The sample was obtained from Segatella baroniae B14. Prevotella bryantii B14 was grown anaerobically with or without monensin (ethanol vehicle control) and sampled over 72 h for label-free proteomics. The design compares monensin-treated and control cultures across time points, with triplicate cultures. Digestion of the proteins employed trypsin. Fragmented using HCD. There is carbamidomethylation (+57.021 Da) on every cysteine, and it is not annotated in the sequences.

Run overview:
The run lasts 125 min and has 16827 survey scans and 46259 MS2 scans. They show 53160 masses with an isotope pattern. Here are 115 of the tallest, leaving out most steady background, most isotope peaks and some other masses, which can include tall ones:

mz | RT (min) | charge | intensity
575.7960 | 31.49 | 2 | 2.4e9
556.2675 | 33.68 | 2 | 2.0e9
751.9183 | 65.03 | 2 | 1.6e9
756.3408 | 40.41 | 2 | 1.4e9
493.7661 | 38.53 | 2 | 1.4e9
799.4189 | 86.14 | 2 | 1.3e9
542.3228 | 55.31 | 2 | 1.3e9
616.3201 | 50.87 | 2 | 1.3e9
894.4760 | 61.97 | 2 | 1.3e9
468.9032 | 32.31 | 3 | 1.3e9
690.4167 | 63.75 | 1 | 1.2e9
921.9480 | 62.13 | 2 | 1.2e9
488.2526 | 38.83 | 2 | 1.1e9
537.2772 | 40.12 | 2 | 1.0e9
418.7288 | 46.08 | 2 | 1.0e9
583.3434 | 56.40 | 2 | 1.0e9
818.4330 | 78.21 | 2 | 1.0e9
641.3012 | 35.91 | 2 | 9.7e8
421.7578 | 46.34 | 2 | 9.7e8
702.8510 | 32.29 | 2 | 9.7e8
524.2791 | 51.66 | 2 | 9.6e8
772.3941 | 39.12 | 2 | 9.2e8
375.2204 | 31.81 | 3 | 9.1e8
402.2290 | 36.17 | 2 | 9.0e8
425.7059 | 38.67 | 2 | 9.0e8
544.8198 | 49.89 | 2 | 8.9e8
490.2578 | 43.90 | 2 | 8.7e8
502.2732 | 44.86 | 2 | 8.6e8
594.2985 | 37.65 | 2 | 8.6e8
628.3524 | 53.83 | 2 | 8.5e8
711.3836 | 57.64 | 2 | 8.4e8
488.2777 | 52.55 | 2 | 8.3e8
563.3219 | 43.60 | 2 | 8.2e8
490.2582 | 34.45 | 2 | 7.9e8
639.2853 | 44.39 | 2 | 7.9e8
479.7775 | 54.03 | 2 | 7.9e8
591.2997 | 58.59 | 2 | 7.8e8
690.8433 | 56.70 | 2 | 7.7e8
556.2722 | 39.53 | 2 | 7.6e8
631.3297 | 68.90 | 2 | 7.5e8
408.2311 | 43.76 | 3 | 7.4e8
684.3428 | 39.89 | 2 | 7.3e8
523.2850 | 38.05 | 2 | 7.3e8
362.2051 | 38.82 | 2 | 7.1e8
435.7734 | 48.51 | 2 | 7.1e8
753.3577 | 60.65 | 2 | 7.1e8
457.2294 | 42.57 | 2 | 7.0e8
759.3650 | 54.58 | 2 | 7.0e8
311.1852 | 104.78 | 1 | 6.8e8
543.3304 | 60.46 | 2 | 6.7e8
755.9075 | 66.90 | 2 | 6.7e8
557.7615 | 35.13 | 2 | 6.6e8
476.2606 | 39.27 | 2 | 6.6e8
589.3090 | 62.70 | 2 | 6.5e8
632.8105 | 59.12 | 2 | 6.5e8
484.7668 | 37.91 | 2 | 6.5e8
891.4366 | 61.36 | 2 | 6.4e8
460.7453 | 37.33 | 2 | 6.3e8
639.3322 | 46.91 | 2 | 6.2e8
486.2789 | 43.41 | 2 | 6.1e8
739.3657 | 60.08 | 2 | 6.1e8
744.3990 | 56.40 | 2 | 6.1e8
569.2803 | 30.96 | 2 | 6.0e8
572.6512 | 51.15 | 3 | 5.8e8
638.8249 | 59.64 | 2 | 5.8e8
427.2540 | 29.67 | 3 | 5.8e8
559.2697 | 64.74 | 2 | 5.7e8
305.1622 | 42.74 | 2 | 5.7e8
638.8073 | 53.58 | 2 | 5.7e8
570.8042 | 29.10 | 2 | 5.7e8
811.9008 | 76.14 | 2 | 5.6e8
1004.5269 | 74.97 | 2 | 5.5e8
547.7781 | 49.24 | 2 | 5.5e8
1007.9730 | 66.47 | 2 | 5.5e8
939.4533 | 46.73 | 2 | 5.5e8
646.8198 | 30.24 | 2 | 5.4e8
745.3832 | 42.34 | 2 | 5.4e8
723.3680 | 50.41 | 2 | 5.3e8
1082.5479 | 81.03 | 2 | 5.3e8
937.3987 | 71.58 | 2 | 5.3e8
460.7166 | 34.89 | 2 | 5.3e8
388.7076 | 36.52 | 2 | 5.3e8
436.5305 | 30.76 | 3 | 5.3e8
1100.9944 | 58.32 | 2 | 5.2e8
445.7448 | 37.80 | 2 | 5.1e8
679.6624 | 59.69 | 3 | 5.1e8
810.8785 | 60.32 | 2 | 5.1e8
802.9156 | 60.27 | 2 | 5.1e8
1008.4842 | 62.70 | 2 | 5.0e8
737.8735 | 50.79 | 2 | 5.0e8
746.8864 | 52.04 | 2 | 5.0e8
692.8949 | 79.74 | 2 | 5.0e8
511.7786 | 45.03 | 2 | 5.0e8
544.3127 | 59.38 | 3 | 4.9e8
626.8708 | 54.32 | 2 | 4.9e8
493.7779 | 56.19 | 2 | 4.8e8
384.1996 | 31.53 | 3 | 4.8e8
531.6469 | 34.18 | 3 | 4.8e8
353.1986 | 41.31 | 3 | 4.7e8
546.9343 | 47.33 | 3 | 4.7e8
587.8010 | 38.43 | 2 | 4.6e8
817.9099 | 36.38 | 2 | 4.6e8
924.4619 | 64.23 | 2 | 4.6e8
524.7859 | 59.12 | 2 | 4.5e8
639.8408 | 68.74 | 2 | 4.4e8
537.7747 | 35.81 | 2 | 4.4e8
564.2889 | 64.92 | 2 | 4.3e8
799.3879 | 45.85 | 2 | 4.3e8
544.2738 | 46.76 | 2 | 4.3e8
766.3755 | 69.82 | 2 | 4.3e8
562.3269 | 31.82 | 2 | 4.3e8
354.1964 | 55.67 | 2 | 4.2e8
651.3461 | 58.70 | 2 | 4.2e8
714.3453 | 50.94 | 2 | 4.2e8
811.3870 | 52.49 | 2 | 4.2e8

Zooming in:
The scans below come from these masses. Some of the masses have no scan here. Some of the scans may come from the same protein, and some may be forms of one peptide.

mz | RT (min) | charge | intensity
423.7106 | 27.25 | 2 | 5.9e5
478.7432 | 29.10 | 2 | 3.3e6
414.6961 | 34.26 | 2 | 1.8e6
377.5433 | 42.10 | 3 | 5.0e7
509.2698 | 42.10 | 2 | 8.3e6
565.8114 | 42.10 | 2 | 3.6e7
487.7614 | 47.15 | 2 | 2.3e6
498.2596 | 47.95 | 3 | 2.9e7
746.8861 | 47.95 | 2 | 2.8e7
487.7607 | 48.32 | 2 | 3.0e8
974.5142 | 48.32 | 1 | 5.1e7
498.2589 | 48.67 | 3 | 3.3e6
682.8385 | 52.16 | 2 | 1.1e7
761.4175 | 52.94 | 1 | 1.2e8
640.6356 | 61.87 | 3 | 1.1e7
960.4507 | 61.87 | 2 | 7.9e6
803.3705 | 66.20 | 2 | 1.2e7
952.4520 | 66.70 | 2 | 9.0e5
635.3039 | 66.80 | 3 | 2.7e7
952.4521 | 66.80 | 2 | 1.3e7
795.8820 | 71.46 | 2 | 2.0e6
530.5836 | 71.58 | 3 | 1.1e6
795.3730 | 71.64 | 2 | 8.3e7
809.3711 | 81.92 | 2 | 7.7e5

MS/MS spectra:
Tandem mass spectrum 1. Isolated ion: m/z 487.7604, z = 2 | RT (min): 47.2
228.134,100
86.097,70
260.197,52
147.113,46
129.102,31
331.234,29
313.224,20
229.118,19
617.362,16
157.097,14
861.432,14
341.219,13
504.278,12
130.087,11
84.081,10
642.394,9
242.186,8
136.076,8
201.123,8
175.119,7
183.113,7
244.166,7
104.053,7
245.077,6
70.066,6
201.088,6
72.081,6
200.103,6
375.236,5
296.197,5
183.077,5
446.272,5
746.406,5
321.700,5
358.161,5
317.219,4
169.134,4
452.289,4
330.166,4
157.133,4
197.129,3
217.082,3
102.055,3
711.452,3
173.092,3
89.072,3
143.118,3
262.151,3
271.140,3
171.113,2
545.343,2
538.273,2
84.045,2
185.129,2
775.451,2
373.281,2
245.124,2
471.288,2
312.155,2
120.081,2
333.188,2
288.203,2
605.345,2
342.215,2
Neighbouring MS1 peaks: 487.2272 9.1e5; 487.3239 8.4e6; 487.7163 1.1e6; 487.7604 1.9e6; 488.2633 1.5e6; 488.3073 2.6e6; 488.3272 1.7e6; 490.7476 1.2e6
Interpreted peaks:
- 175.119: y1
- 262.151: y2
- 375.236: y3
- 504.278: y4
- 617.362: y5
- 746.406: y6
- 861.432: y7
- 229.118: b2
- 358.161: b3
- 245.124: y2-NH3
- 201.123: a2
- 330.166: a3
- 84.045: imm E-H2O
- 86.097: imm L/I
- 102.055: imm E
Hits:
  LDEIEISR	0.99
Protein: Exo-1,4-beta glucosidase (PBR_0352, D8DY03, Segatella baroniae)
Probably mixed in: EAMPVITGR, 2+, precursor 487.26. Ions: b2 201.088, y3 333.188, y4 446.272, y5 545.343, y6 642.394

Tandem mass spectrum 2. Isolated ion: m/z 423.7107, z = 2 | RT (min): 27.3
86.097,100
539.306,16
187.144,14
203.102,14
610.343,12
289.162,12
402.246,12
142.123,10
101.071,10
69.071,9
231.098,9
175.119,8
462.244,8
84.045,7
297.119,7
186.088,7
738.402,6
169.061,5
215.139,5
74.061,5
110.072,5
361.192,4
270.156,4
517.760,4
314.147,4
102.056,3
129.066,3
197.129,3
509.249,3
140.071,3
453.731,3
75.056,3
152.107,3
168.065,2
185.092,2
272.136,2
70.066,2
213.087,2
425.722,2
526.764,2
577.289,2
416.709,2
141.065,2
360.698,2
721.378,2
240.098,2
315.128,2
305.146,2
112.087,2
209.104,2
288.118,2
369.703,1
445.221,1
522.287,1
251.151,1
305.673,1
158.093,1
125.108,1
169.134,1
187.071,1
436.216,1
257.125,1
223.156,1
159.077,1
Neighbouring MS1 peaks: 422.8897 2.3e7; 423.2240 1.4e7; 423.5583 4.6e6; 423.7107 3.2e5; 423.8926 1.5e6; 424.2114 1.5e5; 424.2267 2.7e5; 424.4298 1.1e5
Interpreted peaks: none made
Hits: unknown

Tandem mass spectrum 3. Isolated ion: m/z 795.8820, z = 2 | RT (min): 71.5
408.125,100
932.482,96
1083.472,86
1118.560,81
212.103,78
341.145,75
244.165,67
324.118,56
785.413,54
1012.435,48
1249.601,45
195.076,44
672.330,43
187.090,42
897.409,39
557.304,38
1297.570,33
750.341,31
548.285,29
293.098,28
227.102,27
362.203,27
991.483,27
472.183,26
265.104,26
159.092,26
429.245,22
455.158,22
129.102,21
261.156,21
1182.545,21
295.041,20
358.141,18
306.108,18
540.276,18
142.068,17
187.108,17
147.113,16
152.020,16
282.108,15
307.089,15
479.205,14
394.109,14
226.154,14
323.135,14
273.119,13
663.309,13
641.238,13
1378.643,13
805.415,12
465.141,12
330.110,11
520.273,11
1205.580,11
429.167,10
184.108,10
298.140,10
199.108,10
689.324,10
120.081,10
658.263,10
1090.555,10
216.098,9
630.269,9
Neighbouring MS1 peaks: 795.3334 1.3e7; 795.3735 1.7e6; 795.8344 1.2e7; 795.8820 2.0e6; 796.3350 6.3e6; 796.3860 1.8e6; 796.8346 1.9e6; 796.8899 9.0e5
Interpreted peaks:
- 147.113: y1
- 244.165: y2
- 429.245: y4
- 557.304: y5
- 672.330: y6
- 785.413: y7
- 932.482: y8
- 1118.560: y9
- 1249.601: y10
- 1378.643: y11
- 212.103: b2
- 341.145: b3
- 472.183: b4
- 658.263: b5
- 129.102: y1-H2O
- 226.154: y2-H2O
- 540.276: y5-NH3
- 195.076: b2-NH3
- 323.135: b3-H2O
- 324.118: b3-NH3
- 455.158: b4-NH3
- 641.238: b5-NH3
- 184.108: a2
- 630.269: a5
- 199.108: internal PE-CO
- 227.102: internal PE
- 358.141: internal PEM
- 120.081: imm F
- 159.092: imm W
Hits:
  NPEMWFLDQGQPK via the M+1 peak	0.90
Protein: Exo-1,4-beta glucosidase (PBR_0352, D8DY03, Segatella baroniae)

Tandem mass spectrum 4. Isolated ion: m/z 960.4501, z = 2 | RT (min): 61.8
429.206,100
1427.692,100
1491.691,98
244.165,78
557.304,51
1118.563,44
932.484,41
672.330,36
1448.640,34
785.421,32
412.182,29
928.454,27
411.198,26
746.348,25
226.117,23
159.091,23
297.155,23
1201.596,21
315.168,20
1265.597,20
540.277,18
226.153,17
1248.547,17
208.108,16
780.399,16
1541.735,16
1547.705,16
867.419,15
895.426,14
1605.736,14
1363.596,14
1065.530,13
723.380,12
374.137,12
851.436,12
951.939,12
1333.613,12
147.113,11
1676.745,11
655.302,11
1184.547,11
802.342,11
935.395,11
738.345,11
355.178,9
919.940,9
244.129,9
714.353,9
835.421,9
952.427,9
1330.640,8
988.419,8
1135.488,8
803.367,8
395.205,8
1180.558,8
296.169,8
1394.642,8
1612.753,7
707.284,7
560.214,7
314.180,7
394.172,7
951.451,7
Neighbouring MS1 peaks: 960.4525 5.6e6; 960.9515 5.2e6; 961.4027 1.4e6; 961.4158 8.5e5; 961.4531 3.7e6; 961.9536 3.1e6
Interpreted peaks:
- 147.113: y1
- 244.165: y2
- 557.304: y5
- 672.330: y6
- 785.421: y7
- 932.484: y8
- 1118.563: y9
- 1265.597: y10
- 1394.642: y11
- 1491.691: y12
- 746.348: y12++
- 1605.736: y13
- 803.367: y13++
- 867.419: y14++
- 315.168: b3
- 429.206: b4
- 655.302: b6
- 802.342: b7
- 988.419: b8
- 1135.488: b9
- 1363.596: b11
- 1676.745: b14
- 226.153: y2-H2O
- 540.277: y5-NH3
- 1201.596: y10-CH4SO
- 1330.640: y11-CH4SO
- 1427.692: y12-CH4SO
- 714.353: y12-CH4SO++
- 1541.735: y13-CH4SO
- 835.421: y14-CH4SO++
- 297.155: b3-H2O
- 411.198: b4-H2O
- 412.182: b4-NH3
- 738.345: b7-CH4SO
- 928.454: precursor-CH4SO++
- 951.451: precursor-H2O++
- 951.939: precursor-NH3++
- 226.117: internal QP
- 244.129: internal DK
- 374.137: internal PEM[Oxidation]
- 560.214: internal PEM[Oxidation]W
- 707.284: internal PEM[Oxidation]WF
- 159.091: imm W
Hits:
  ADKNPEM[Oxidation]WFLDQGQPK	0.99
Protein: Exo-1,4-beta glucosidase (PBR_0352, D8DY03, Segatella baroniae)

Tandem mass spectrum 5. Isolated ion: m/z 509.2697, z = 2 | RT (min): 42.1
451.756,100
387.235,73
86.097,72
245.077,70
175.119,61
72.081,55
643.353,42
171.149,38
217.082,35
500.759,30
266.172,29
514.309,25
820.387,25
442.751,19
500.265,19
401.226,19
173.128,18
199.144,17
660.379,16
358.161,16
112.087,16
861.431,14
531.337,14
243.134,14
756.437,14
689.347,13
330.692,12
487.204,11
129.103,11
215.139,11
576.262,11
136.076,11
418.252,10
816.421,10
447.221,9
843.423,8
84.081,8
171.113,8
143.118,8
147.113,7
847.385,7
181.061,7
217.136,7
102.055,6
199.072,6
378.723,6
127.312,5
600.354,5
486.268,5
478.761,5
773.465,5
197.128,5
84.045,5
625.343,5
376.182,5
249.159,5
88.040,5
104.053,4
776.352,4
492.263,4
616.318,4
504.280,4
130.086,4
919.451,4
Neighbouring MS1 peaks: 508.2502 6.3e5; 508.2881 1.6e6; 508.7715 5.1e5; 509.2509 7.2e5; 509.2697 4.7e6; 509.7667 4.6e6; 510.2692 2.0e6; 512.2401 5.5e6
Interpreted peaks:
- 175.119: y1
- 418.252: y3
- 531.337: y4
- 266.172: y4++
- 660.379: y5
- 330.692: y5++
- 773.465: y6
- 387.235: y6++
- 451.756: y7++
- 245.077: b2
- 358.161: b3
- 487.204: b4
- 843.423: b7
- 401.226: y3-NH3
- 514.309: y4-NH3
- 643.353: y5-NH3
- 756.437: y6-NH3
- 378.723: y6-NH3++
- 442.751: y7-H2O++
- 88.040: a1
- 217.082: a2
- 500.265: precursor-H2O++
- 500.759: precursor-NH3++
- 215.139: internal EI-CO
- 243.134: internal EI
- 486.268: internal EISR
- 84.045: imm E-H2O
- 86.097: imm L/I
- 102.055: imm E
- 112.087: imm R-NH3
Hits:
  DEIEISRR	0.99
Protein: Exo-1,4-beta glucosidase (PBR_0352, D8DY03, Segatella baroniae)

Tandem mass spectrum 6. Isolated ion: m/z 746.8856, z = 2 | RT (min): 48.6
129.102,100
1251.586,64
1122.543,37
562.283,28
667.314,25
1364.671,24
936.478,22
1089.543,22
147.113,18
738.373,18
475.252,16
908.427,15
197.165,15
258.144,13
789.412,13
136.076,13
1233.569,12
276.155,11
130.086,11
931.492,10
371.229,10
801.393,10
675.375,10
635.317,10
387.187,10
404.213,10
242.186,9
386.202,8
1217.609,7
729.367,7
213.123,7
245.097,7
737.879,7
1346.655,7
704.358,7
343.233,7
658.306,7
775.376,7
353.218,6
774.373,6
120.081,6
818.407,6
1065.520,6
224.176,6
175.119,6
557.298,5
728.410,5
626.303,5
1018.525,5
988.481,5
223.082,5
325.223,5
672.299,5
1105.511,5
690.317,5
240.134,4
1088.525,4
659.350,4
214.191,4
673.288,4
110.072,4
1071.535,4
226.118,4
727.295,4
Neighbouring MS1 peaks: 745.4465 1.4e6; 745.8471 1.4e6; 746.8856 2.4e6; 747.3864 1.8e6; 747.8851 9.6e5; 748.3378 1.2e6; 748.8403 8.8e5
Interpreted peaks:
- 147.113: y1
- 276.155: y2
- 404.213: y3
- 475.252: y4
- 562.283: y5
- 675.375: y6
- 789.412: y7
- 936.478: y8
- 1065.520: y9
- 1122.543: y10
- 1251.586: y11
- 626.303: y11++
- 1364.671: y12
- 242.186: b2
- 371.229: b3
- 557.298: b5
- 704.358: b6
- 818.407: b7
- 931.492: b8
- 1018.525: b9
- 1089.543: b10
- 1217.609: b11
- 1346.655: b12
- 129.102: y1-H2O
- 130.086: y1-NH3
- 258.144: y2-H2O
- 386.202: y3-H2O
- 387.187: y3-NH3
- 1105.511: y10-NH3
- 1233.569: y11-H2O
- 224.176: b2-H2O
- 353.218: b3-H2O
- 801.393: b7-NH3
- 1071.535: b10-H2O
- 214.191: a2
- 343.233: a3
- 737.879: precursor-H2O++
- 738.373: precursor-NH3++
- 120.081: imm F
Hits:
  KIEGEFNLSAQEK	0.99
Protein: Exo-1,4-beta glucosidase (PBR_0352, D8DY03, Segatella baroniae)

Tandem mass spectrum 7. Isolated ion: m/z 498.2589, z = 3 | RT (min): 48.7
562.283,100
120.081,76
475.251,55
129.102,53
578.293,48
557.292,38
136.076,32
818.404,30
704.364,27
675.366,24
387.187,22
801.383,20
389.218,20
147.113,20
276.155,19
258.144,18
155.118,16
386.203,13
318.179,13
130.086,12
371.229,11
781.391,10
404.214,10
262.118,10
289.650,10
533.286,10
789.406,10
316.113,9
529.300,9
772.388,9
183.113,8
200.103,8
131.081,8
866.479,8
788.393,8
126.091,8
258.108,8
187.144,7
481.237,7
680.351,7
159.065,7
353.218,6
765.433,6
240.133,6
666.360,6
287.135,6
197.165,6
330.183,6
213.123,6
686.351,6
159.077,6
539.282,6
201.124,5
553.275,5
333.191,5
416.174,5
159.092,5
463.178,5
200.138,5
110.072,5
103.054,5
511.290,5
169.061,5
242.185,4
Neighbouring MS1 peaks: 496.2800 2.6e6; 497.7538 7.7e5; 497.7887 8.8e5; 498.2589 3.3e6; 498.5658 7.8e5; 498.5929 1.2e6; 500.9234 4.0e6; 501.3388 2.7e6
The same neutral mass as scan 6, in a different charge state and at about the same time. Shared peaks include scan 6's b7, y1, y2, y3, y4, y5, y6 and y7.
Interpreted peaks:
- 147.113: y1
- 276.155: y2
- 404.214: y3
- 475.251: y4
- 562.283: y5
- 675.366: y6
- 789.406: y7
- 242.185: b2
- 371.229: b3
- 557.292: b5
- 704.364: b6
- 818.404: b7
- 129.102: y1-H2O
- 130.086: y1-NH3
- 258.144: y2-H2O
- 386.203: y3-H2O
- 387.187: y3-NH3
- 772.388: y7-NH3
- 353.218: b3-H2O
- 539.282: b5-H2O
- 686.351: b6-H2O
- 801.383: b7-NH3
- 529.300: a5
- 131.081: internal SA-CO
- 159.077: internal SA
- 183.113: internal LS-H2O
- 200.103: internal AQ
- 201.124: internal LS
- 258.108: internal QE
- 262.118: internal FN
- 287.135: internal SAQ
- 316.113: internal EGE
- 463.178: internal EGEF
- 120.081: imm F
Hits:
  KIEGEFNLSAQEK	0.99
Protein: Exo-1,4-beta glucosidase (PBR_0352, D8DY03, Segatella baroniae)

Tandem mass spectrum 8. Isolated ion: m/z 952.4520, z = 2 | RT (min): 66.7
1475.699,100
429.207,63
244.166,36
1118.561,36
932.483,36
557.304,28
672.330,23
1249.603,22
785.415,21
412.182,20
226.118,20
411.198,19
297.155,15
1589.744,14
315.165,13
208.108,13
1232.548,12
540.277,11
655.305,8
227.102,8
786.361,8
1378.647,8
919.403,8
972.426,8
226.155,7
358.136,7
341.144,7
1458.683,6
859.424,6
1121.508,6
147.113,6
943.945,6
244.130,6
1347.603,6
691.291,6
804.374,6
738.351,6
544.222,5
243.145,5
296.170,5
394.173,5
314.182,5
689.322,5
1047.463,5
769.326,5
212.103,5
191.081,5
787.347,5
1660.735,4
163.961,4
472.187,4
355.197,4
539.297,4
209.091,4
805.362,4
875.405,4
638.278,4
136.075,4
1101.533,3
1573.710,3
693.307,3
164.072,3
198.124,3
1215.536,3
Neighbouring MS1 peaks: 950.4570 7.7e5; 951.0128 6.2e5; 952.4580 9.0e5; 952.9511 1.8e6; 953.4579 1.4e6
Relative to scan 4, the neutral mass is about 16.00 Da lighter. Recurring here: scan 4's b6, y1, y2, y5, y6, y7, y8 and y9. Moved by the same mass: scan 4's b8 to 972.426, b11 to 1347.603, b14 to 1660.735, y10 to 1249.603, y11 to 1378.647.
Interpreted peaks:
- 147.113: y1
- 244.166: y2
- 557.304: y5
- 672.330: y6
- 785.415: y7
- 932.483: y8
- 1118.561: y9
- 1249.603: y10
- 1378.647: y11
- 1475.699: y12
- 738.351: y12++
- 1589.744: y13
- 859.424: y14++
- 315.165: b3
- 429.207: b4
- 655.305: b6
- 972.426: b8
- 1347.603: b11
- 1660.735: b14
- 226.155: y2-H2O
- 355.197: y3-NH3
- 540.277: y5-NH3
- 1101.533: y9-NH3
- 1458.683: y12-NH3
- 297.155: b3-H2O
- 411.198: b4-H2O
- 412.182: b4-NH3
- 638.278: b6-NH3
- 943.945: precursor-NH3++
- 198.124: internal QP-CO
- 209.091: internal PE-H2O
- 212.103: internal NP
- 226.118: internal QP
- 227.102: internal PE
- 243.145: internal KN
- 244.130: internal DK
- 341.144: internal NPE
- 472.187: internal NPEM
- 544.222: internal PEMW
- 691.291: internal PEMWF
- 804.374: internal PEMWFL
Hits:
  ADKNPEMWFLDQGQPK	0.99
Protein: Exo-1,4-beta glucosidase (PBR_0352, D8DY03, Segatella baroniae)

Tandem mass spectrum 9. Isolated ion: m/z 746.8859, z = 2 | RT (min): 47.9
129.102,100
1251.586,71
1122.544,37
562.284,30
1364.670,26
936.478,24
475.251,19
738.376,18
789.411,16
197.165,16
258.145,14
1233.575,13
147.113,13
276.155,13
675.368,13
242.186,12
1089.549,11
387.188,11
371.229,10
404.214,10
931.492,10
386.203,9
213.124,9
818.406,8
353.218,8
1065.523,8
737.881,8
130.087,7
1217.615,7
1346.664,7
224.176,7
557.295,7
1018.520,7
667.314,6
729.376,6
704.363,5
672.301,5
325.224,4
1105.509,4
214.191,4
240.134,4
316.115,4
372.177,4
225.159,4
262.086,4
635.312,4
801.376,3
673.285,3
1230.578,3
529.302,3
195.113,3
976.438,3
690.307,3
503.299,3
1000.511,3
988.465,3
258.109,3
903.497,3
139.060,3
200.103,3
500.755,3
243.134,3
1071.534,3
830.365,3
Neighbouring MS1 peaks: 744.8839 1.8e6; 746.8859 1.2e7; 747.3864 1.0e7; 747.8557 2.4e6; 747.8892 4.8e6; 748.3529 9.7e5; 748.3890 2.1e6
The same precursor as scan 6. The peaks in common include that scan's y5, y6, y7, y8, y9, y10, y11 and y12.
Interpreted peaks:
- 147.113: y1
- 276.155: y2
- 404.214: y3
- 475.251: y4
- 562.284: y5
- 675.368: y6
- 789.411: y7
- 936.478: y8
- 1065.523: y9
- 1122.544: y10
- 1251.586: y11
- 1364.670: y12
- 242.186: b2
- 371.229: b3
- 557.295: b5
- 704.363: b6
- 818.406: b7
- 931.492: b8
- 1018.520: b9
- 1089.549: b10
- 1217.615: b11
- 1346.664: b12
- 129.102: y1-H2O
- 130.087: y1-NH3
- 258.145: y2-H2O
- 386.203: y3-H2O
- 387.188: y3-NH3
- 1105.509: y10-NH3
- 1233.575: y11-H2O
- 224.176: b2-H2O
- 225.159: b2-NH3
- 353.218: b3-H2O
- 801.376: b7-NH3
- 1000.511: b9-H2O
- 500.755: b9-H2O++
- 214.191: a2
- 529.302: a5
- 903.497: a8
- 737.881: precursor-H2O++
- 738.376: precursor-NH3++
- 200.103: internal AQ
- 243.134: internal IE
- 258.109: internal QE
- 316.115: internal EGE
Hits:
  KIEGEFNLSAQEK	0.99
Protein: Exo-1,4-beta glucosidase (PBR_0352, D8DY03, Segatella baroniae)

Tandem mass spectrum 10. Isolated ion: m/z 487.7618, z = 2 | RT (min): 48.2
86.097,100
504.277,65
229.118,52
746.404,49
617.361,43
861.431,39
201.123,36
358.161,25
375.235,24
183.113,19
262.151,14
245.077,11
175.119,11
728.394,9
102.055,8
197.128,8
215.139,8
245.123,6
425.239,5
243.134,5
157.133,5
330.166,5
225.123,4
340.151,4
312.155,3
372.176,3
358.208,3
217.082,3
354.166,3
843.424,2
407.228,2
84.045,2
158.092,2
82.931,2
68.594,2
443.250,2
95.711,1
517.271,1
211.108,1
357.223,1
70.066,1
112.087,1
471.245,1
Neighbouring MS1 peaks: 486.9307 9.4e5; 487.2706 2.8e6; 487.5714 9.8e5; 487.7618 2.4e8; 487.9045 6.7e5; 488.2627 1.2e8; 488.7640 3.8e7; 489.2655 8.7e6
The same precursor as scan 1. The peaks in common include that scan's b3, y1, y2, y3, y4, y5, y6 and y7.
Interpreted peaks:
- 175.119: y1
- 262.151: y2
- 375.235: y3
- 504.277: y4
- 617.361: y5
- 746.404: y6
- 861.431: y7
- 229.118: b2
- 358.161: b3
- 471.245: b4
- 158.092: y1-NH3
- 245.123: y2-NH3
- 357.223: y3-H2O
- 358.208: y3-NH3
- 728.394: y6-H2O
- 843.424: y7-H2O
- 211.108: b2-H2O
- 340.151: b3-H2O
- 201.123: a2
- 330.166: a3
- 443.250: a4
- 215.139: internal EI-CO
- 217.082: internal DE-CO
- 225.123: internal EI-H2O
- 243.134: internal EI
- 245.077: internal DE
- 354.166: internal EIE-H2O
- 372.176: internal EIE
- 84.045: imm E-H2O
- 86.097: imm L/I
- 102.055: imm E
- 112.087: imm R-NH3
Hits:
  LDEIEISR	0.99
Protein: Exo-1,4-beta glucosidase (PBR_0352, D8DY03, Segatella baroniae)

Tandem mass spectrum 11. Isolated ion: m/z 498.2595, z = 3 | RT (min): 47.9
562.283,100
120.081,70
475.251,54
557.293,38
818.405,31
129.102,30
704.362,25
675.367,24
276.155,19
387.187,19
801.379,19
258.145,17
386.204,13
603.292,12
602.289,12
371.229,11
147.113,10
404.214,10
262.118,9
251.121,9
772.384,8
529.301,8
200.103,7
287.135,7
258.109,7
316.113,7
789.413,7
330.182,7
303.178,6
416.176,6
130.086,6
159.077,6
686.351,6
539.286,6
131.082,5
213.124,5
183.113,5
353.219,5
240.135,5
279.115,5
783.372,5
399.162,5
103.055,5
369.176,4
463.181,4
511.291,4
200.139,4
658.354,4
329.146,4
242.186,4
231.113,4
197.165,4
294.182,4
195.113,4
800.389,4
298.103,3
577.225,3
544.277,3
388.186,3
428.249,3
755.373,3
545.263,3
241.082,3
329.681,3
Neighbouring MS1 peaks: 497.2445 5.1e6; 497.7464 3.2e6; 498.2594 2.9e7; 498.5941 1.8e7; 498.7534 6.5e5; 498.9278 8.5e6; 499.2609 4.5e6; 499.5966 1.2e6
The same neutral mass as scan 6, at another charge. The peaks in common include scan 6's b7, y1, y2, y3, y4, y5, y6 and y7.
Interpreted peaks:
- 147.113: y1
- 276.155: y2
- 404.214: y3
- 475.251: y4
- 562.283: y5
- 675.367: y6
- 789.413: y7
- 242.186: b2
- 371.229: b3
- 428.249: b4
- 557.293: b5
- 704.362: b6
- 818.405: b7
- 129.102: y1-H2O
- 130.086: y1-NH3
- 258.145: y2-H2O
- 386.204: y3-H2O
- 387.187: y3-NH3
- 544.277: y5-H2O
- 772.384: y7-NH3
- 353.219: b3-H2O
- 539.286: b5-H2O
- 686.351: b6-H2O
- 800.389: b7-H2O
- 801.379: b7-NH3
- 529.301: a5
- 131.082: internal SA-CO
- 159.077: internal SA
- 200.103: internal AQ
- 258.109: internal QE
- 262.118: internal FN
- 287.135: internal SAQ
- 298.103: internal EGE-H2O
- 316.113: internal EGE
- 329.146: internal AQE
- 416.176: internal SAQE
- 463.181: internal EGEF
- 120.081: imm F
Hits:
  KIEGEFNLSAQEK	0.99
Protein: Exo-1,4-beta glucosidase (PBR_0352, D8DY03, Segatella baroniae)

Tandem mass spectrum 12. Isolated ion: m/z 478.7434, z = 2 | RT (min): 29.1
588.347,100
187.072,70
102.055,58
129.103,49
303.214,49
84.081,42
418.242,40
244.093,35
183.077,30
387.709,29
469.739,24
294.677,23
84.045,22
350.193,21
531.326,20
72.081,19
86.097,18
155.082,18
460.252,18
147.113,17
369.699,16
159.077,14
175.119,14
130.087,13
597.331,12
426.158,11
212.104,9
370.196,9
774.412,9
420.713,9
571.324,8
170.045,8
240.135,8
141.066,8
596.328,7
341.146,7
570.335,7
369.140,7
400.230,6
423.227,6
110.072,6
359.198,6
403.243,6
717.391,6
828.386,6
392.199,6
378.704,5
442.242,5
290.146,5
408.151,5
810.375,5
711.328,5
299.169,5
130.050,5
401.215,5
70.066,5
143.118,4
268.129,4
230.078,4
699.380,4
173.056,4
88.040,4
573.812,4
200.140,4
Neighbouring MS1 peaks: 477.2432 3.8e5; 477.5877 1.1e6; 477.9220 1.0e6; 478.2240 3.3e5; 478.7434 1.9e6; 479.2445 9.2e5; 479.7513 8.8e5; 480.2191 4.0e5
Interpreted peaks:
- 147.113: y1
- 303.214: y2
- 418.242: y3
- 531.326: y4
- 588.347: y5
- 294.677: y5++
- 717.391: y6
- 359.198: y6++
- 774.412: y7
- 387.709: y7++
- 423.227: y8++
- 183.077: b2
- 369.140: b4
- 426.158: b5
- 810.375: b8
- 129.103: y1-H2O
- 130.087: y1-NH3
- 400.230: y3-H2O
- 401.215: y3-NH3
- 570.335: y5-H2O
- 571.324: y5-NH3
- 699.380: y6-H2O
- 350.193: y6-H2O++
- 378.704: y7-H2O++
- 408.151: b5-H2O
- 84.045: a1
- 155.082: a2
- 212.104: a3
- 341.146: a4
- 469.739: precursor-H2O++
- 159.077: internal GE-CO
- 187.072: internal GE
- 244.093: internal GEG
- 442.242: internal GLDR
- 84.081: imm K-NH3
- 86.097: imm L/I
- 88.040: imm D
- 102.055: imm E
Hits:
  [Gln->pyro-Glu]-QAGEGLDRK	0.99
Protein: Exo-1,4-beta glucosidase (PBR_0352, D8DY03, Segatella baroniae)

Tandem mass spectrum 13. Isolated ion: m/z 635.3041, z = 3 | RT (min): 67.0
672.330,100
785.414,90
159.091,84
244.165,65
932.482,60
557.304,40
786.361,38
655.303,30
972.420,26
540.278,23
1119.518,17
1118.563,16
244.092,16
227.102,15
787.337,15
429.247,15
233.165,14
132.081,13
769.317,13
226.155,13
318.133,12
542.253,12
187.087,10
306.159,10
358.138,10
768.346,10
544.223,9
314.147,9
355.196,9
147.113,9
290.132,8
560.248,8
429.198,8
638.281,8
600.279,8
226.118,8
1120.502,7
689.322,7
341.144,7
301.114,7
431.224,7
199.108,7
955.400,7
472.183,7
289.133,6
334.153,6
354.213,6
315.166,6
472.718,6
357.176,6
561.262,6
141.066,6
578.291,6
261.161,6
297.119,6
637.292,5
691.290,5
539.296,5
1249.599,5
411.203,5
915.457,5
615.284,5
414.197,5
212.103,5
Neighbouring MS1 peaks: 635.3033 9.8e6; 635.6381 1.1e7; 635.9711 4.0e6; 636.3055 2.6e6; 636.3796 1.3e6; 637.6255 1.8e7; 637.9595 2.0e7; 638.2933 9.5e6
Same neutral mass as scan 8, in a different charge state and at about the same time. The peaks in common include scan 8's y1, y2, y5, y6, y7, y8, y9 and y10.
Interpreted peaks:
- 147.113: y1
- 244.165: y2
- 429.247: y4
- 557.304: y5
- 672.330: y6
- 785.414: y7
- 932.482: y8
- 1118.563: y9
- 1249.599: y10
- 315.166: b3
- 655.303: b6
- 972.420: b8
- 560.248: b9++
- 226.155: y2-H2O
- 354.213: y3-H2O
- 355.196: y3-NH3
- 540.278: y5-NH3
- 915.457: y8-NH3
- 637.292: b6-H2O
- 638.281: b6-NH3
- 769.317: b7-NH3
- 955.400: b8-NH3
- 199.108: internal PE-CO
- 212.103: internal NP
- 226.118: internal QP
- 227.102: internal PE
- 233.165: internal FL-CO
- 244.092: internal DQ
- 261.161: internal FL
- 301.114: internal DQG
- 306.159: internal WF-CO
- 314.147: internal QGQ
- 334.153: internal WF
- 341.144: internal NPE
- 357.176: internal LDQ
- 414.197: internal LDQG
- 472.183: internal NPEM
- 544.223: internal PEMW
- 691.290: internal PEMWF
- 159.091: imm W
Hits:
  ADKNPEMWFLDQGQPK	0.99
Protein: Exo-1,4-beta glucosidase (PBR_0352, D8DY03, Segatella baroniae)

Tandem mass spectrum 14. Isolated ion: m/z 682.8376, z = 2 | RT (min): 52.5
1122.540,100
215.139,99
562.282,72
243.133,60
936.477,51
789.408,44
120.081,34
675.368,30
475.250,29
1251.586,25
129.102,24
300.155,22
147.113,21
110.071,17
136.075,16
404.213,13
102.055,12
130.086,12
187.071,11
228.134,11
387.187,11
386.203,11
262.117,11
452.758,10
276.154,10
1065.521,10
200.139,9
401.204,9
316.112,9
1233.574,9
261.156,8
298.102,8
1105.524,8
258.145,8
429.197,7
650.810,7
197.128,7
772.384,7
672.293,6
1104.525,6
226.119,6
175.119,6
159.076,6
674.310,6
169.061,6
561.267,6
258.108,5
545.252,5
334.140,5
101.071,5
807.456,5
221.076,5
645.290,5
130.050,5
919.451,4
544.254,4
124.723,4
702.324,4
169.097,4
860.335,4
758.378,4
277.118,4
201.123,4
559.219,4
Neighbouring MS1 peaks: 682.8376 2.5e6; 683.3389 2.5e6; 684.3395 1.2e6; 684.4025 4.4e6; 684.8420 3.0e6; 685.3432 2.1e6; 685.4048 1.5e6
Relative to scan 7, this peptide measures about 128.09 Da lighter. The peaks in common include scan 7's y1, y2, y3, y4, y5, y6 and y7. Moved by the same mass: scan 7's b3 to 243.133 (b2 here), b5 to 429.197 (b4 here).
Interpreted peaks:
- 147.113: y1
- 276.154: y2
- 404.213: y3
- 475.250: y4
- 562.282: y5
- 675.368: y6
- 789.408: y7
- 936.477: y8
- 1065.521: y9
- 1122.540: y10
- 1251.586: y11
- 243.133: b2
- 300.155: b3
- 429.197: b4
- 129.102: y1-H2O
- 130.086: y1-NH3
- 258.145: y2-H2O
- 386.203: y3-H2O
- 387.187: y3-NH3
- 545.252: y5-NH3
- 772.384: y7-NH3
- 919.451: y8-NH3
- 1104.525: y10-H2O
- 1105.524: y10-NH3
- 1233.574: y11-H2O
- 672.293: b6-H2O
- 215.139: a2
- 401.204: a4
- 159.076: internal SA
- 169.061: internal EG-H2O
- 187.071: internal EG
- 200.139: internal NL-CO
- 201.123: internal LS
- 228.134: internal NL
- 258.108: internal QE
- 262.117: internal FN
- 277.118: internal EF
- 298.102: internal EGE-H2O
- 316.112: internal EGE
- 334.140: internal GEF
- 101.071: imm Q
- 102.055: imm E
- 120.081: imm F
Hits:
  IEGEFNLSAQEK	0.99
Protein: Exo-1,4-beta glucosidase (PBR_0352, D8DY03, Segatella baroniae)

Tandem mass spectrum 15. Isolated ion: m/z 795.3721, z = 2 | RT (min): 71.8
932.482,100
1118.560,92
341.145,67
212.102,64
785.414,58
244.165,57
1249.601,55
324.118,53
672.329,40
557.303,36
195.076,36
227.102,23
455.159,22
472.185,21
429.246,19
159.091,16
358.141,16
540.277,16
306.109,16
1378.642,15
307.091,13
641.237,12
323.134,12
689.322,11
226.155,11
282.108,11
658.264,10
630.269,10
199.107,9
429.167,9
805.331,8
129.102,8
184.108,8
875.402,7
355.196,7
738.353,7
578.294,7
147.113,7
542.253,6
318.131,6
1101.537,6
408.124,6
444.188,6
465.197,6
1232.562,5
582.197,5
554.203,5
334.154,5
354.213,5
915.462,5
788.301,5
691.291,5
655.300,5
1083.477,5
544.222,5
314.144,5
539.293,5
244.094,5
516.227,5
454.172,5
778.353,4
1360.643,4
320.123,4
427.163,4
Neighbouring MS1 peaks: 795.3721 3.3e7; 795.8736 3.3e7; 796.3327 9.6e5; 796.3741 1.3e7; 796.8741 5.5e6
Compared with scan 8, the neutral mass is about 314.16 Da lighter. The peaks in common include that scan's y5, y6, y7, y8, y9, y10, y11 and y12++. Moved by the same mass: that scan's b6 to 341.145 (b3 here), b8 to 658.264 (b5 here).
Interpreted peaks:
- 147.113: y1
- 244.165: y2
- 429.246: y4
- 557.303: y5
- 672.329: y6
- 785.414: y7
- 932.482: y8
- 1118.560: y9
- 1249.601: y10
- 1378.642: y11
- 738.353: y12++
- 212.102: b2
- 341.145: b3
- 472.185: b4
- 658.264: b5
- 805.331: b6
- 129.102: y1-H2O
- 226.155: y2-H2O
- 354.213: y3-H2O
- 355.196: y3-NH3
- 540.277: y5-NH3
- 655.300: y6-NH3
- 915.462: y8-NH3
- 1101.537: y9-NH3
- 1360.643: y11-H2O
- 195.076: b2-NH3
- 323.134: b3-H2O
- 324.118: b3-NH3
- 454.172: b4-H2O
- 455.159: b4-NH3
- 641.237: b5-NH3
- 788.301: b6-NH3
- 184.108: a2
- 444.188: a4
- 630.269: a5
- 199.107: internal PE-CO
- 227.102: internal PE
- 244.094: internal DQ
- 314.144: internal QGQ
- 334.154: internal WF
- 358.141: internal PEM
- 465.197: internal MWF
- 544.222: internal PEMW
- 691.291: internal PEMWF
- 159.091: imm W
Hits:
  NPEMWFLDQGQPK	0.99
Protein: Exo-1,4-beta glucosidase (PBR_0352, D8DY03, Segatella baroniae)

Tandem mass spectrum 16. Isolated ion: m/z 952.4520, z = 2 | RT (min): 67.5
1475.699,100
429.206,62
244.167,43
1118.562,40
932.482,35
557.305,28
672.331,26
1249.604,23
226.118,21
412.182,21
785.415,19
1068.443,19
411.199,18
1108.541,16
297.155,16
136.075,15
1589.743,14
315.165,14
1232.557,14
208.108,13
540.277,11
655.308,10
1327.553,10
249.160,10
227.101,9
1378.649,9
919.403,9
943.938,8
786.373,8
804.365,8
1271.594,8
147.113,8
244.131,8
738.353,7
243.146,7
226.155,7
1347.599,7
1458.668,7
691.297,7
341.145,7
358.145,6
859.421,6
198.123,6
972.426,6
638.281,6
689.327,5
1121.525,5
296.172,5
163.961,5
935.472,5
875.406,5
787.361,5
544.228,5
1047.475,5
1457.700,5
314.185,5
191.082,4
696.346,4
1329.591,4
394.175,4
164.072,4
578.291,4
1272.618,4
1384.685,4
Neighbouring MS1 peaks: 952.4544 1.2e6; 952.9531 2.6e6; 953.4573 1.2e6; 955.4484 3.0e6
The same precursor as scan 8. Recurring here: that scan's y8, y9, y10, y11, y12, y12++, y13 and y14++.
Interpreted peaks:
- 147.113: y1
- 244.167: y2
- 557.305: y5
- 672.331: y6
- 785.415: y7
- 932.482: y8
- 1118.562: y9
- 1249.604: y10
- 1378.649: y11
- 1475.699: y12
- 738.353: y12++
- 1589.743: y13
- 859.421: y14++
- 315.165: b3
- 429.206: b4
- 655.308: b6
- 972.426: b8
- 1347.599: b11
- 226.155: y2-H2O
- 540.277: y5-NH3
- 1457.700: y12-H2O
- 1458.668: y12-NH3
- 786.373: y13-H2O++
- 297.155: b3-H2O
- 411.199: b4-H2O
- 412.182: b4-NH3
- 638.281: b6-NH3
- 1329.591: b11-H2O
- 943.938: precursor-NH3++
- 198.123: internal QP-CO
- 226.118: internal QP
- 227.101: internal PE
- 243.146: internal KN
- 244.131: internal DK
- 341.145: internal NPE
- 358.145: internal PEM
Hits:
  ADKNPEMWFLDQGQPK	0.99
Protein: Exo-1,4-beta glucosidase (PBR_0352, D8DY03, Segatella baroniae)

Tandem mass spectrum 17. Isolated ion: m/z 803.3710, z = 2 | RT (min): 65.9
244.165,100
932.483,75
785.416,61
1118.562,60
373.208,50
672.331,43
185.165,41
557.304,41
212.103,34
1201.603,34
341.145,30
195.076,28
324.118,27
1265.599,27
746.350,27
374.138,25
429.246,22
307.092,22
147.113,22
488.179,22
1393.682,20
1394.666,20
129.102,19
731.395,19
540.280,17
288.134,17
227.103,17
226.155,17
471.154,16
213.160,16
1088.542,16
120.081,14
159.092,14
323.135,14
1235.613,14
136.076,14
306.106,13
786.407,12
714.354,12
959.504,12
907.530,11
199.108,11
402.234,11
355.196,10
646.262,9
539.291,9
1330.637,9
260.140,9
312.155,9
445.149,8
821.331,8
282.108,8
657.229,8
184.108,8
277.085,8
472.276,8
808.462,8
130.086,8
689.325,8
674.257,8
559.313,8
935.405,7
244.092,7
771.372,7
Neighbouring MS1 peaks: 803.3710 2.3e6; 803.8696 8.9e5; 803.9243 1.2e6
Compared with scan 15, the neutral mass is about 16.00 Da heavier. Shared peaks include scan 15's y1, y2, y4, y5, y6, y7, y8 and y9. Shifted by that mass, divided by the ion's charge: scan 15's b4 to 488.179, b5 to 674.257, b6 to 821.331, y10 to 1265.599, y12++ to 746.350.
Interpreted peaks:
- 147.113: y1
- 244.165: y2
- 429.246: y4
- 557.304: y5
- 672.331: y6
- 785.416: y7
- 932.483: y8
- 1118.562: y9
- 1265.599: y10
- 746.350: y12++
- 212.103: b2
- 341.145: b3
- 488.179: b4
- 674.257: b5
- 821.331: b6
- 129.102: y1-H2O
- 130.086: y1-NH3
- 226.155: y2-H2O
- 355.196: y3-NH3
- 540.280: y5-NH3
- 1201.603: y10-CH4SO
- 1330.637: y11-CH4SO
- 714.354: y12-CH4SO++
- 195.076: b2-NH3
- 323.135: b3-H2O
- 324.118: b3-NH3
- 471.154: b4-NH3
- 657.229: b5-NH3
- 184.108: a2
- 646.262: a5
- 771.372: precursor-CH4SO++
- 199.108: internal PE-CO
- 227.103: internal PE
- 244.092: internal DQ
- 277.085: internal EM[Oxidation]
- 374.138: internal PEM[Oxidation]
- 120.081: imm F
- 159.092: imm W
Hits:
  NPEM[Oxidation]WFLDQGQPK	0.99
Protein: Exo-1,4-beta glucosidase (PBR_0352, D8DY03, Segatella baroniae)
Probably mixed in: VIGTFEDITASVPEK, 2+, precursor 803.42. Ions: b2 213.160, y3 373.208, y4 472.276, y5 559.313, y7 731.395, y9 959.504, y10 1088.542, y11 1235.613, y13 1393.682

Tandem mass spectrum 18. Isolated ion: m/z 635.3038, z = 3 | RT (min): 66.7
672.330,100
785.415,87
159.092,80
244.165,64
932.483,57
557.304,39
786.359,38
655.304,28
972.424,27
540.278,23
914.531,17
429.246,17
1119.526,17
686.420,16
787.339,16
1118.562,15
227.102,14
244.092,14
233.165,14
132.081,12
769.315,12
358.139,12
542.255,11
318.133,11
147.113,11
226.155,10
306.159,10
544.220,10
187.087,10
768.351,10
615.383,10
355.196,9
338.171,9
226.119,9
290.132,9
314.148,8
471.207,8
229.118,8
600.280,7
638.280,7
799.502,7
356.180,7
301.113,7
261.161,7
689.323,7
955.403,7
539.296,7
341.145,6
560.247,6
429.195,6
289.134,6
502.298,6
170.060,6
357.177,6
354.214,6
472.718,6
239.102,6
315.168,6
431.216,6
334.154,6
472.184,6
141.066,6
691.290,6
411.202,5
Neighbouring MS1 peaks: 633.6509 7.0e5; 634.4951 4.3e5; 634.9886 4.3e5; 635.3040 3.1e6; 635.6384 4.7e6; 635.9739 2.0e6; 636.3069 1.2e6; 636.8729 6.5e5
Same neutral mass as scan 8, in a different charge state and at about the same time. Recurring here: scan 8's b8, y1, y2, y5, y6, y7, y8 and y9.
Interpreted peaks:
- 147.113: y1
- 244.165: y2
- 429.246: y4
- 557.304: y5
- 672.330: y6
- 785.415: y7
- 932.483: y8
- 1118.562: y9
- 315.168: b3
- 655.304: b6
- 972.424: b8
- 560.247: b9++
- 226.155: y2-H2O
- 354.214: y3-H2O
- 355.196: y3-NH3
- 540.278: y5-NH3
- 411.202: b4-H2O
- 638.280: b6-NH3
- 769.315: b7-NH3
- 955.403: b8-NH3
- 226.119: internal QP
- 227.102: internal PE
- 229.118: internal LD
- 233.165: internal FL-CO
- 244.092: internal DQ
- 261.161: internal FL
- 301.113: internal DQG
- 306.159: internal WF-CO
- 314.148: internal QGQ
- 334.154: internal WF
- 341.145: internal NPE
- 357.177: internal LDQ
- 472.184: internal NPEM
- 544.220: internal PEMW
- 691.290: internal PEMWF
- 159.092: imm W
Hits:
  ADKNPEMWFLDQGQPK	0.99
Protein: Exo-1,4-beta glucosidase (PBR_0352, D8DY03, Segatella baroniae)

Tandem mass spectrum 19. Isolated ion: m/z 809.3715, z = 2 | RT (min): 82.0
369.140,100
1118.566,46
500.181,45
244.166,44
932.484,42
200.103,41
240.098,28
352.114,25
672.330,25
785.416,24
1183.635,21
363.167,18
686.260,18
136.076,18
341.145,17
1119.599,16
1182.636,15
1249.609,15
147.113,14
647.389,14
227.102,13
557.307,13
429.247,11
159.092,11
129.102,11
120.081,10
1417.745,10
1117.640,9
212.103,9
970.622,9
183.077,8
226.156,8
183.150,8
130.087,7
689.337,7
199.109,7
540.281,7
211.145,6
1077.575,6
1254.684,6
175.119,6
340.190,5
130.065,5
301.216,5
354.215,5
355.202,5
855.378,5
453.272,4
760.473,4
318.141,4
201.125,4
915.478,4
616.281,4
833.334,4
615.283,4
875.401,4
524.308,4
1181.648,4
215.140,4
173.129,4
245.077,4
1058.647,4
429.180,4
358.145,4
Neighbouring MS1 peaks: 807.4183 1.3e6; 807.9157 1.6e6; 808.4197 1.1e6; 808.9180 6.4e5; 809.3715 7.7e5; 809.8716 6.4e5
Against scan 15, the neutral mass is about 28.00 Da heavier. The peaks in common include scan 15's y2, y4, y5, y6, y7, y8, y9 and y10. Shifted by that mass: that scan's b2 to 240.098, b3 to 369.140, b4 to 500.181, b5 to 686.260, b6 to 833.334.
Interpreted peaks:
- 147.113: y1
- 244.166: y2
- 429.247: y4
- 557.307: y5
- 672.330: y6
- 785.416: y7
- 932.484: y8
- 1118.566: y9
- 1249.609: y10
- 240.098: b2
- 369.140: b3
- 500.181: b4
- 686.260: b5
- 833.334: b6
- 129.102: y1-H2O
- 130.087: y1-NH3
- 226.156: y2-H2O
- 354.215: y3-H2O
- 355.202: y3-NH3
- 540.281: y5-NH3
- 352.114: b3-NH3
- 212.103: a2
- 341.145: a3
- 199.109: internal PE-CO
- 227.102: internal PE
- 358.145: internal PEM
- 120.081: imm F
- 159.092: imm W
Hits:
  [Formyl]-NPEMWFLDQGQPK	0.90
Protein: Exo-1,4-beta glucosidase (PBR_0352, D8DY03, Segatella baroniae)

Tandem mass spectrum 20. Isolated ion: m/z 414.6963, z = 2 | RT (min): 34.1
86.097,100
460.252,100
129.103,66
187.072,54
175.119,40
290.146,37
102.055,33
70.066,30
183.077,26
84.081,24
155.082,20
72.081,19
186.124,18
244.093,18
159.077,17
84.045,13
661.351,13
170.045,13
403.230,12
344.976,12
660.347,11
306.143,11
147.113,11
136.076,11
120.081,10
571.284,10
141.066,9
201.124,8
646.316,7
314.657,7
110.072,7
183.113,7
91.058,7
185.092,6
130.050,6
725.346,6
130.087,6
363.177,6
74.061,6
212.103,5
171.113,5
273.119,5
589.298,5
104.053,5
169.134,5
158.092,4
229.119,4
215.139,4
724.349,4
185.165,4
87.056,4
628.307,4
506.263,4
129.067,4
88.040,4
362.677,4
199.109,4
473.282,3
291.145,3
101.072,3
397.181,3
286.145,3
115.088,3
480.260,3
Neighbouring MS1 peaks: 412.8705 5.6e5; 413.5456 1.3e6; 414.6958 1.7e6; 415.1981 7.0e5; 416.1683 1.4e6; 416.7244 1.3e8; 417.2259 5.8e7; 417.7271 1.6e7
Relative to scan 12, the neutral mass is about 128.09 Da lighter. Recurring here: that scan's b2. Shifted by that mass: scan 12's y2 to 175.119 (y1 here), y3 to 290.146 (y2 here), y4 to 403.230 (y3 here), y5 to 460.252 (y4 here), y6 to 589.298 (y5 here).
Interpreted peaks:
- 175.119: y1
- 290.146: y2
- 403.230: y3
- 460.252: y4
- 589.298: y5
- 646.316: y6
- 183.077: b2
- 158.092: y1-NH3
- 273.119: y2-NH3
- 571.284: y5-H2O
- 286.145: y5-H2O++
- 628.307: y6-H2O
- 314.657: y6-H2O++
- 84.045: a1
- 155.082: a2
- 212.103: a3
- 129.067: internal AG
- 159.077: internal GE-CO
- 171.113: internal GL
- 187.072: internal GE
- 201.124: internal LD-CO
- 229.119: internal LD
- 244.093: internal GEG
- 86.097: imm L/I
- 88.040: imm D
- 101.072: imm Q
- 102.055: imm E
Hits:
  [Gln->pyro-Glu]-QAGEGLDR	0.99
Protein: Exo-1,4-beta glucosidase (PBR_0352, D8DY03, Segatella baroniae)

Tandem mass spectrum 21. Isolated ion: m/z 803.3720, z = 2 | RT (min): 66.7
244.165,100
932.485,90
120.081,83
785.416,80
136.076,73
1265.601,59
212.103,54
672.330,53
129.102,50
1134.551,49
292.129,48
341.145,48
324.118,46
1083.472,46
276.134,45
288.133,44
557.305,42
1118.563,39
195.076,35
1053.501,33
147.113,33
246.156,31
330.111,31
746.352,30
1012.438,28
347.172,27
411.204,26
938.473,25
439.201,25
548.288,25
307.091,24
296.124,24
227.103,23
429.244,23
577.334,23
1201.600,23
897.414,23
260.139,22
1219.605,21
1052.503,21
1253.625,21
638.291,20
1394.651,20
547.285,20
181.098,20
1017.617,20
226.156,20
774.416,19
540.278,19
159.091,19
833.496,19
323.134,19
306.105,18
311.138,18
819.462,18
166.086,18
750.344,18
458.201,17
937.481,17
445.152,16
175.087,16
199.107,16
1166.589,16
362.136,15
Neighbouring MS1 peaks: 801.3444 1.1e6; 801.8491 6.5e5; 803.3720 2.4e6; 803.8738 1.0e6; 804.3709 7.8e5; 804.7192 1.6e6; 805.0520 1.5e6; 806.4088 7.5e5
Same precursor as scan 17. The peaks in common include scan 17's y4, y5, y6, y7, y8, y9, y10 and y12++.
Interpreted peaks:
- 147.113: y1
- 244.165: y2
- 429.244: y4
- 557.305: y5
- 672.330: y6
- 785.416: y7
- 932.485: y8
- 1118.563: y9
- 1265.601: y10
- 1394.651: y11
- 746.352: y12++
- 212.103: b2
- 341.145: b3
- 129.102: y1-H2O
- 226.156: y2-H2O
- 540.278: y5-NH3
- 1201.600: y10-CH4SO
- 195.076: b2-NH3
- 323.134: b3-H2O
- 324.118: b3-NH3
- 199.107: internal PE-CO
- 227.103: internal PE
- 120.081: imm F
- 159.091: imm W
Hits:
  NPEM[Oxidation]WFLDQGQPK	0.98
Protein: Exo-1,4-beta glucosidase (PBR_0352, D8DY03, Segatella baroniae)

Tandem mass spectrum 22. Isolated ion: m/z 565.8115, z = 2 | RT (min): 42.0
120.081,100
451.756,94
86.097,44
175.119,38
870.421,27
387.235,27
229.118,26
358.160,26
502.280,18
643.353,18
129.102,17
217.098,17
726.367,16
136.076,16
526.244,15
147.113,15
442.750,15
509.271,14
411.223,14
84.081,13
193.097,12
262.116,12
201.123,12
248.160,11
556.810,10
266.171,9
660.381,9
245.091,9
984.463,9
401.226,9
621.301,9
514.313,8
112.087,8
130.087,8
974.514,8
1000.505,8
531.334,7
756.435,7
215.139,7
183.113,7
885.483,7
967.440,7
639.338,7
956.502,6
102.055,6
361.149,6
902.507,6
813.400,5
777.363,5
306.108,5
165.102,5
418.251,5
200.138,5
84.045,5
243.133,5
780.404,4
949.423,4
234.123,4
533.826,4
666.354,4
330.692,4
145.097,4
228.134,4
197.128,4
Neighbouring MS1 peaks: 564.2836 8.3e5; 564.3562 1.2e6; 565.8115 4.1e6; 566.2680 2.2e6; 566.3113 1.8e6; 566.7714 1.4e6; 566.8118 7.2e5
Compared with scan 5, the neutral mass is about 113.08 Da heavier. The two peak together, so the shorter may have broken off the longer in the ion source. The peaks in common include that scan's y1, y3, y4, y4++, y5, y5++, y6++ and y7++. Shifted by that mass: that scan's b2 to 358.160 (b3 here), b7 to 956.502 (b8 here).
Interpreted peaks:
- 175.119: y1
- 418.251: y3
- 531.334: y4
- 266.171: y4++
- 660.381: y5
- 330.692: y5++
- 387.235: y6++
- 902.507: y7
- 451.756: y7++
- 509.271: y8++
- 229.118: b2
- 358.160: b3
- 956.502: b8
- 401.226: y3-NH3
- 514.313: y4-NH3
- 643.353: y5-NH3
- 756.435: y6-NH3
- 885.483: y7-NH3
- 442.750: y7-H2O++
- 1000.505: y8-NH3
- 201.123: a2
- 556.810: precursor-H2O++
- 215.139: internal EI-CO
- 243.133: internal EI
- 84.045: imm E-H2O
- 86.097: imm L/I
- 102.055: imm E
- 112.087: imm R-NH3
Hits:
  LDEIEISRR	0.99
Protein: Exo-1,4-beta glucosidase (PBR_0352, D8DY03, Segatella baroniae)
Probably mixed in: FNGSSIDYTK, 2+, precursor 566.27. Ions: y1 147.113, y2 248.160, b2 262.116, y3 411.223, y5 639.338, y6 726.367, y7 813.400, y8 870.421, y9 984.463

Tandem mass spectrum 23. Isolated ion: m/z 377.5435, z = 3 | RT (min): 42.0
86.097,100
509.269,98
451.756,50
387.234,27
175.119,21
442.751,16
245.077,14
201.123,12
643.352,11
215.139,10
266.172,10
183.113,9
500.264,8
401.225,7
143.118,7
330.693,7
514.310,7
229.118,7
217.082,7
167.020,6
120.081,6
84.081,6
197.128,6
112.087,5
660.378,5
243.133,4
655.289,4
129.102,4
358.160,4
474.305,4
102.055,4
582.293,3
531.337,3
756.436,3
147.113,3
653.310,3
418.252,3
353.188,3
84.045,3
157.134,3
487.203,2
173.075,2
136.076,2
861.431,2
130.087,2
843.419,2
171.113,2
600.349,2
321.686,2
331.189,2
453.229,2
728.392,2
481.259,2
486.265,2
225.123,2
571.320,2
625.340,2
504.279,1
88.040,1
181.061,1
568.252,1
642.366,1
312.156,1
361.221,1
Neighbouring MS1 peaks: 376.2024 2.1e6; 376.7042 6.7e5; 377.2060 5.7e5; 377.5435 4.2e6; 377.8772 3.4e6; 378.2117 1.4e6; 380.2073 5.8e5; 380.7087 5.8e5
The same neutral mass as scan 22, in a different charge state and at about the same time. The peaks in common include that scan's y3, y4, y4++, y5, y5++, y6++, y7++ and y8++.
Interpreted peaks:
- 175.119: y1
- 418.252: y3
- 531.337: y4
- 266.172: y4++
- 660.378: y5
- 330.693: y5++
- 387.234: y6++
- 451.756: y7++
- 509.269: y8++
- 229.118: b2
- 358.160: b3
- 401.225: y3-NH3
- 514.310: y4-NH3
- 642.366: y5-H2O
- 643.352: y5-NH3
- 321.686: y5-H2O++
- 756.436: y6-NH3
- 442.751: y7-H2O++
- 500.264: y8-H2O++
- 201.123: a2
- 215.139: internal EI-CO
- 217.082: internal DE-CO
- 225.123: internal EI-H2O
- 243.133: internal EI
- 245.077: internal DE
- 486.265: internal EISR
- 487.203: internal DEIE
- 84.045: imm E-H2O
- 86.097: imm L/I
- 88.040: imm D
- 102.055: imm E
- 112.087: imm R-NH3
Hits:
  LDEIEISRR	0.99
Protein: Exo-1,4-beta glucosidase (PBR_0352, D8DY03, Segatella baroniae)

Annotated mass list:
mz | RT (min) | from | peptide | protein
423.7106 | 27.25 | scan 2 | unassigned | -
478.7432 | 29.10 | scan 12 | [Gln->pyro-Glu]-QAGEGLDRK | Exo-1,4-beta glucosidase (D8DY03)
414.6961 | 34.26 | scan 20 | [Gln->pyro-Glu]-QAGEGLDR | Exo-1,4-beta glucosidase (D8DY03)
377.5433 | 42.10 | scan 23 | LDEIEISRR | Exo-1,4-beta glucosidase (D8DY03)
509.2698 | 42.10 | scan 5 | DEIEISRR | Exo-1,4-beta glucosidase (D8DY03)
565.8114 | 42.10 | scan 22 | LDEIEISRR | Exo-1,4-beta glucosidase (D8DY03)
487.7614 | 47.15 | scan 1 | LDEIEISR | Exo-1,4-beta glucosidase (D8DY03)
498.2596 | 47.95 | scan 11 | KIEGEFNLSAQEK | Exo-1,4-beta glucosidase (D8DY03)
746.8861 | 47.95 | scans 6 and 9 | KIEGEFNLSAQEK | Exo-1,4-beta glucosidase (D8DY03)
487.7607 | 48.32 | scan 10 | LDEIEISR | Exo-1,4-beta glucosidase (D8DY03)
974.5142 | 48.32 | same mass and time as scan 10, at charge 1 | LDEIEISR | Exo-1,4-beta glucosidase (D8DY03)
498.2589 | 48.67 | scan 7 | KIEGEFNLSAQEK | Exo-1,4-beta glucosidase (D8DY03)
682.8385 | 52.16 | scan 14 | IEGEFNLSAQEK | Exo-1,4-beta glucosidase (D8DY03)
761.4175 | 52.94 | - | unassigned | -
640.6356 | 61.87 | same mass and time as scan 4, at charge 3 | ADKNPEM[Oxidation]WFLDQGQPK | Exo-1,4-beta glucosidase (D8DY03)
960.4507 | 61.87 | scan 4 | ADKNPEM[Oxidation]WFLDQGQPK | Exo-1,4-beta glucosidase (D8DY03)
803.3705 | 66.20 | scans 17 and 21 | NPEM[Oxidation]WFLDQGQPK | Exo-1,4-beta glucosidase (D8DY03)
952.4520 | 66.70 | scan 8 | ADKNPEMWFLDQGQPK | Exo-1,4-beta glucosidase (D8DY03)
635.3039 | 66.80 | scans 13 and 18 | ADKNPEMWFLDQGQPK | Exo-1,4-beta glucosidase (D8DY03)
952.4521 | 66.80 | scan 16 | ADKNPEMWFLDQGQPK | Exo-1,4-beta glucosidase (D8DY03)
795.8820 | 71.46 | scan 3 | NPEMWFLDQGQPK via the M+1 peak | Exo-1,4-beta glucosidase (D8DY03)
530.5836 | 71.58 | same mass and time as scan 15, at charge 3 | NPEMWFLDQGQPK | Exo-1,4-beta glucosidase (D8DY03)
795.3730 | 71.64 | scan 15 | NPEMWFLDQGQPK | Exo-1,4-beta glucosidase (D8DY03)
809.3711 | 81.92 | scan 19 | [Formyl]-NPEMWFLDQGQPK | Exo-1,4-beta glucosidase (D8DY03)

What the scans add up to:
- Scans 1, 3, 4, 5, 6, 7, 8, 9, 10, 11, 12, 13, 14, 15, 16, 17, 18, 19, 20, 21, 22 and 23: 9 peptides of Exo-1,4-beta glucosidase (PBR_0352, D8DY03, Segatella baroniae). These scans cover residues 445-469 and 488-508 of its 785 residues.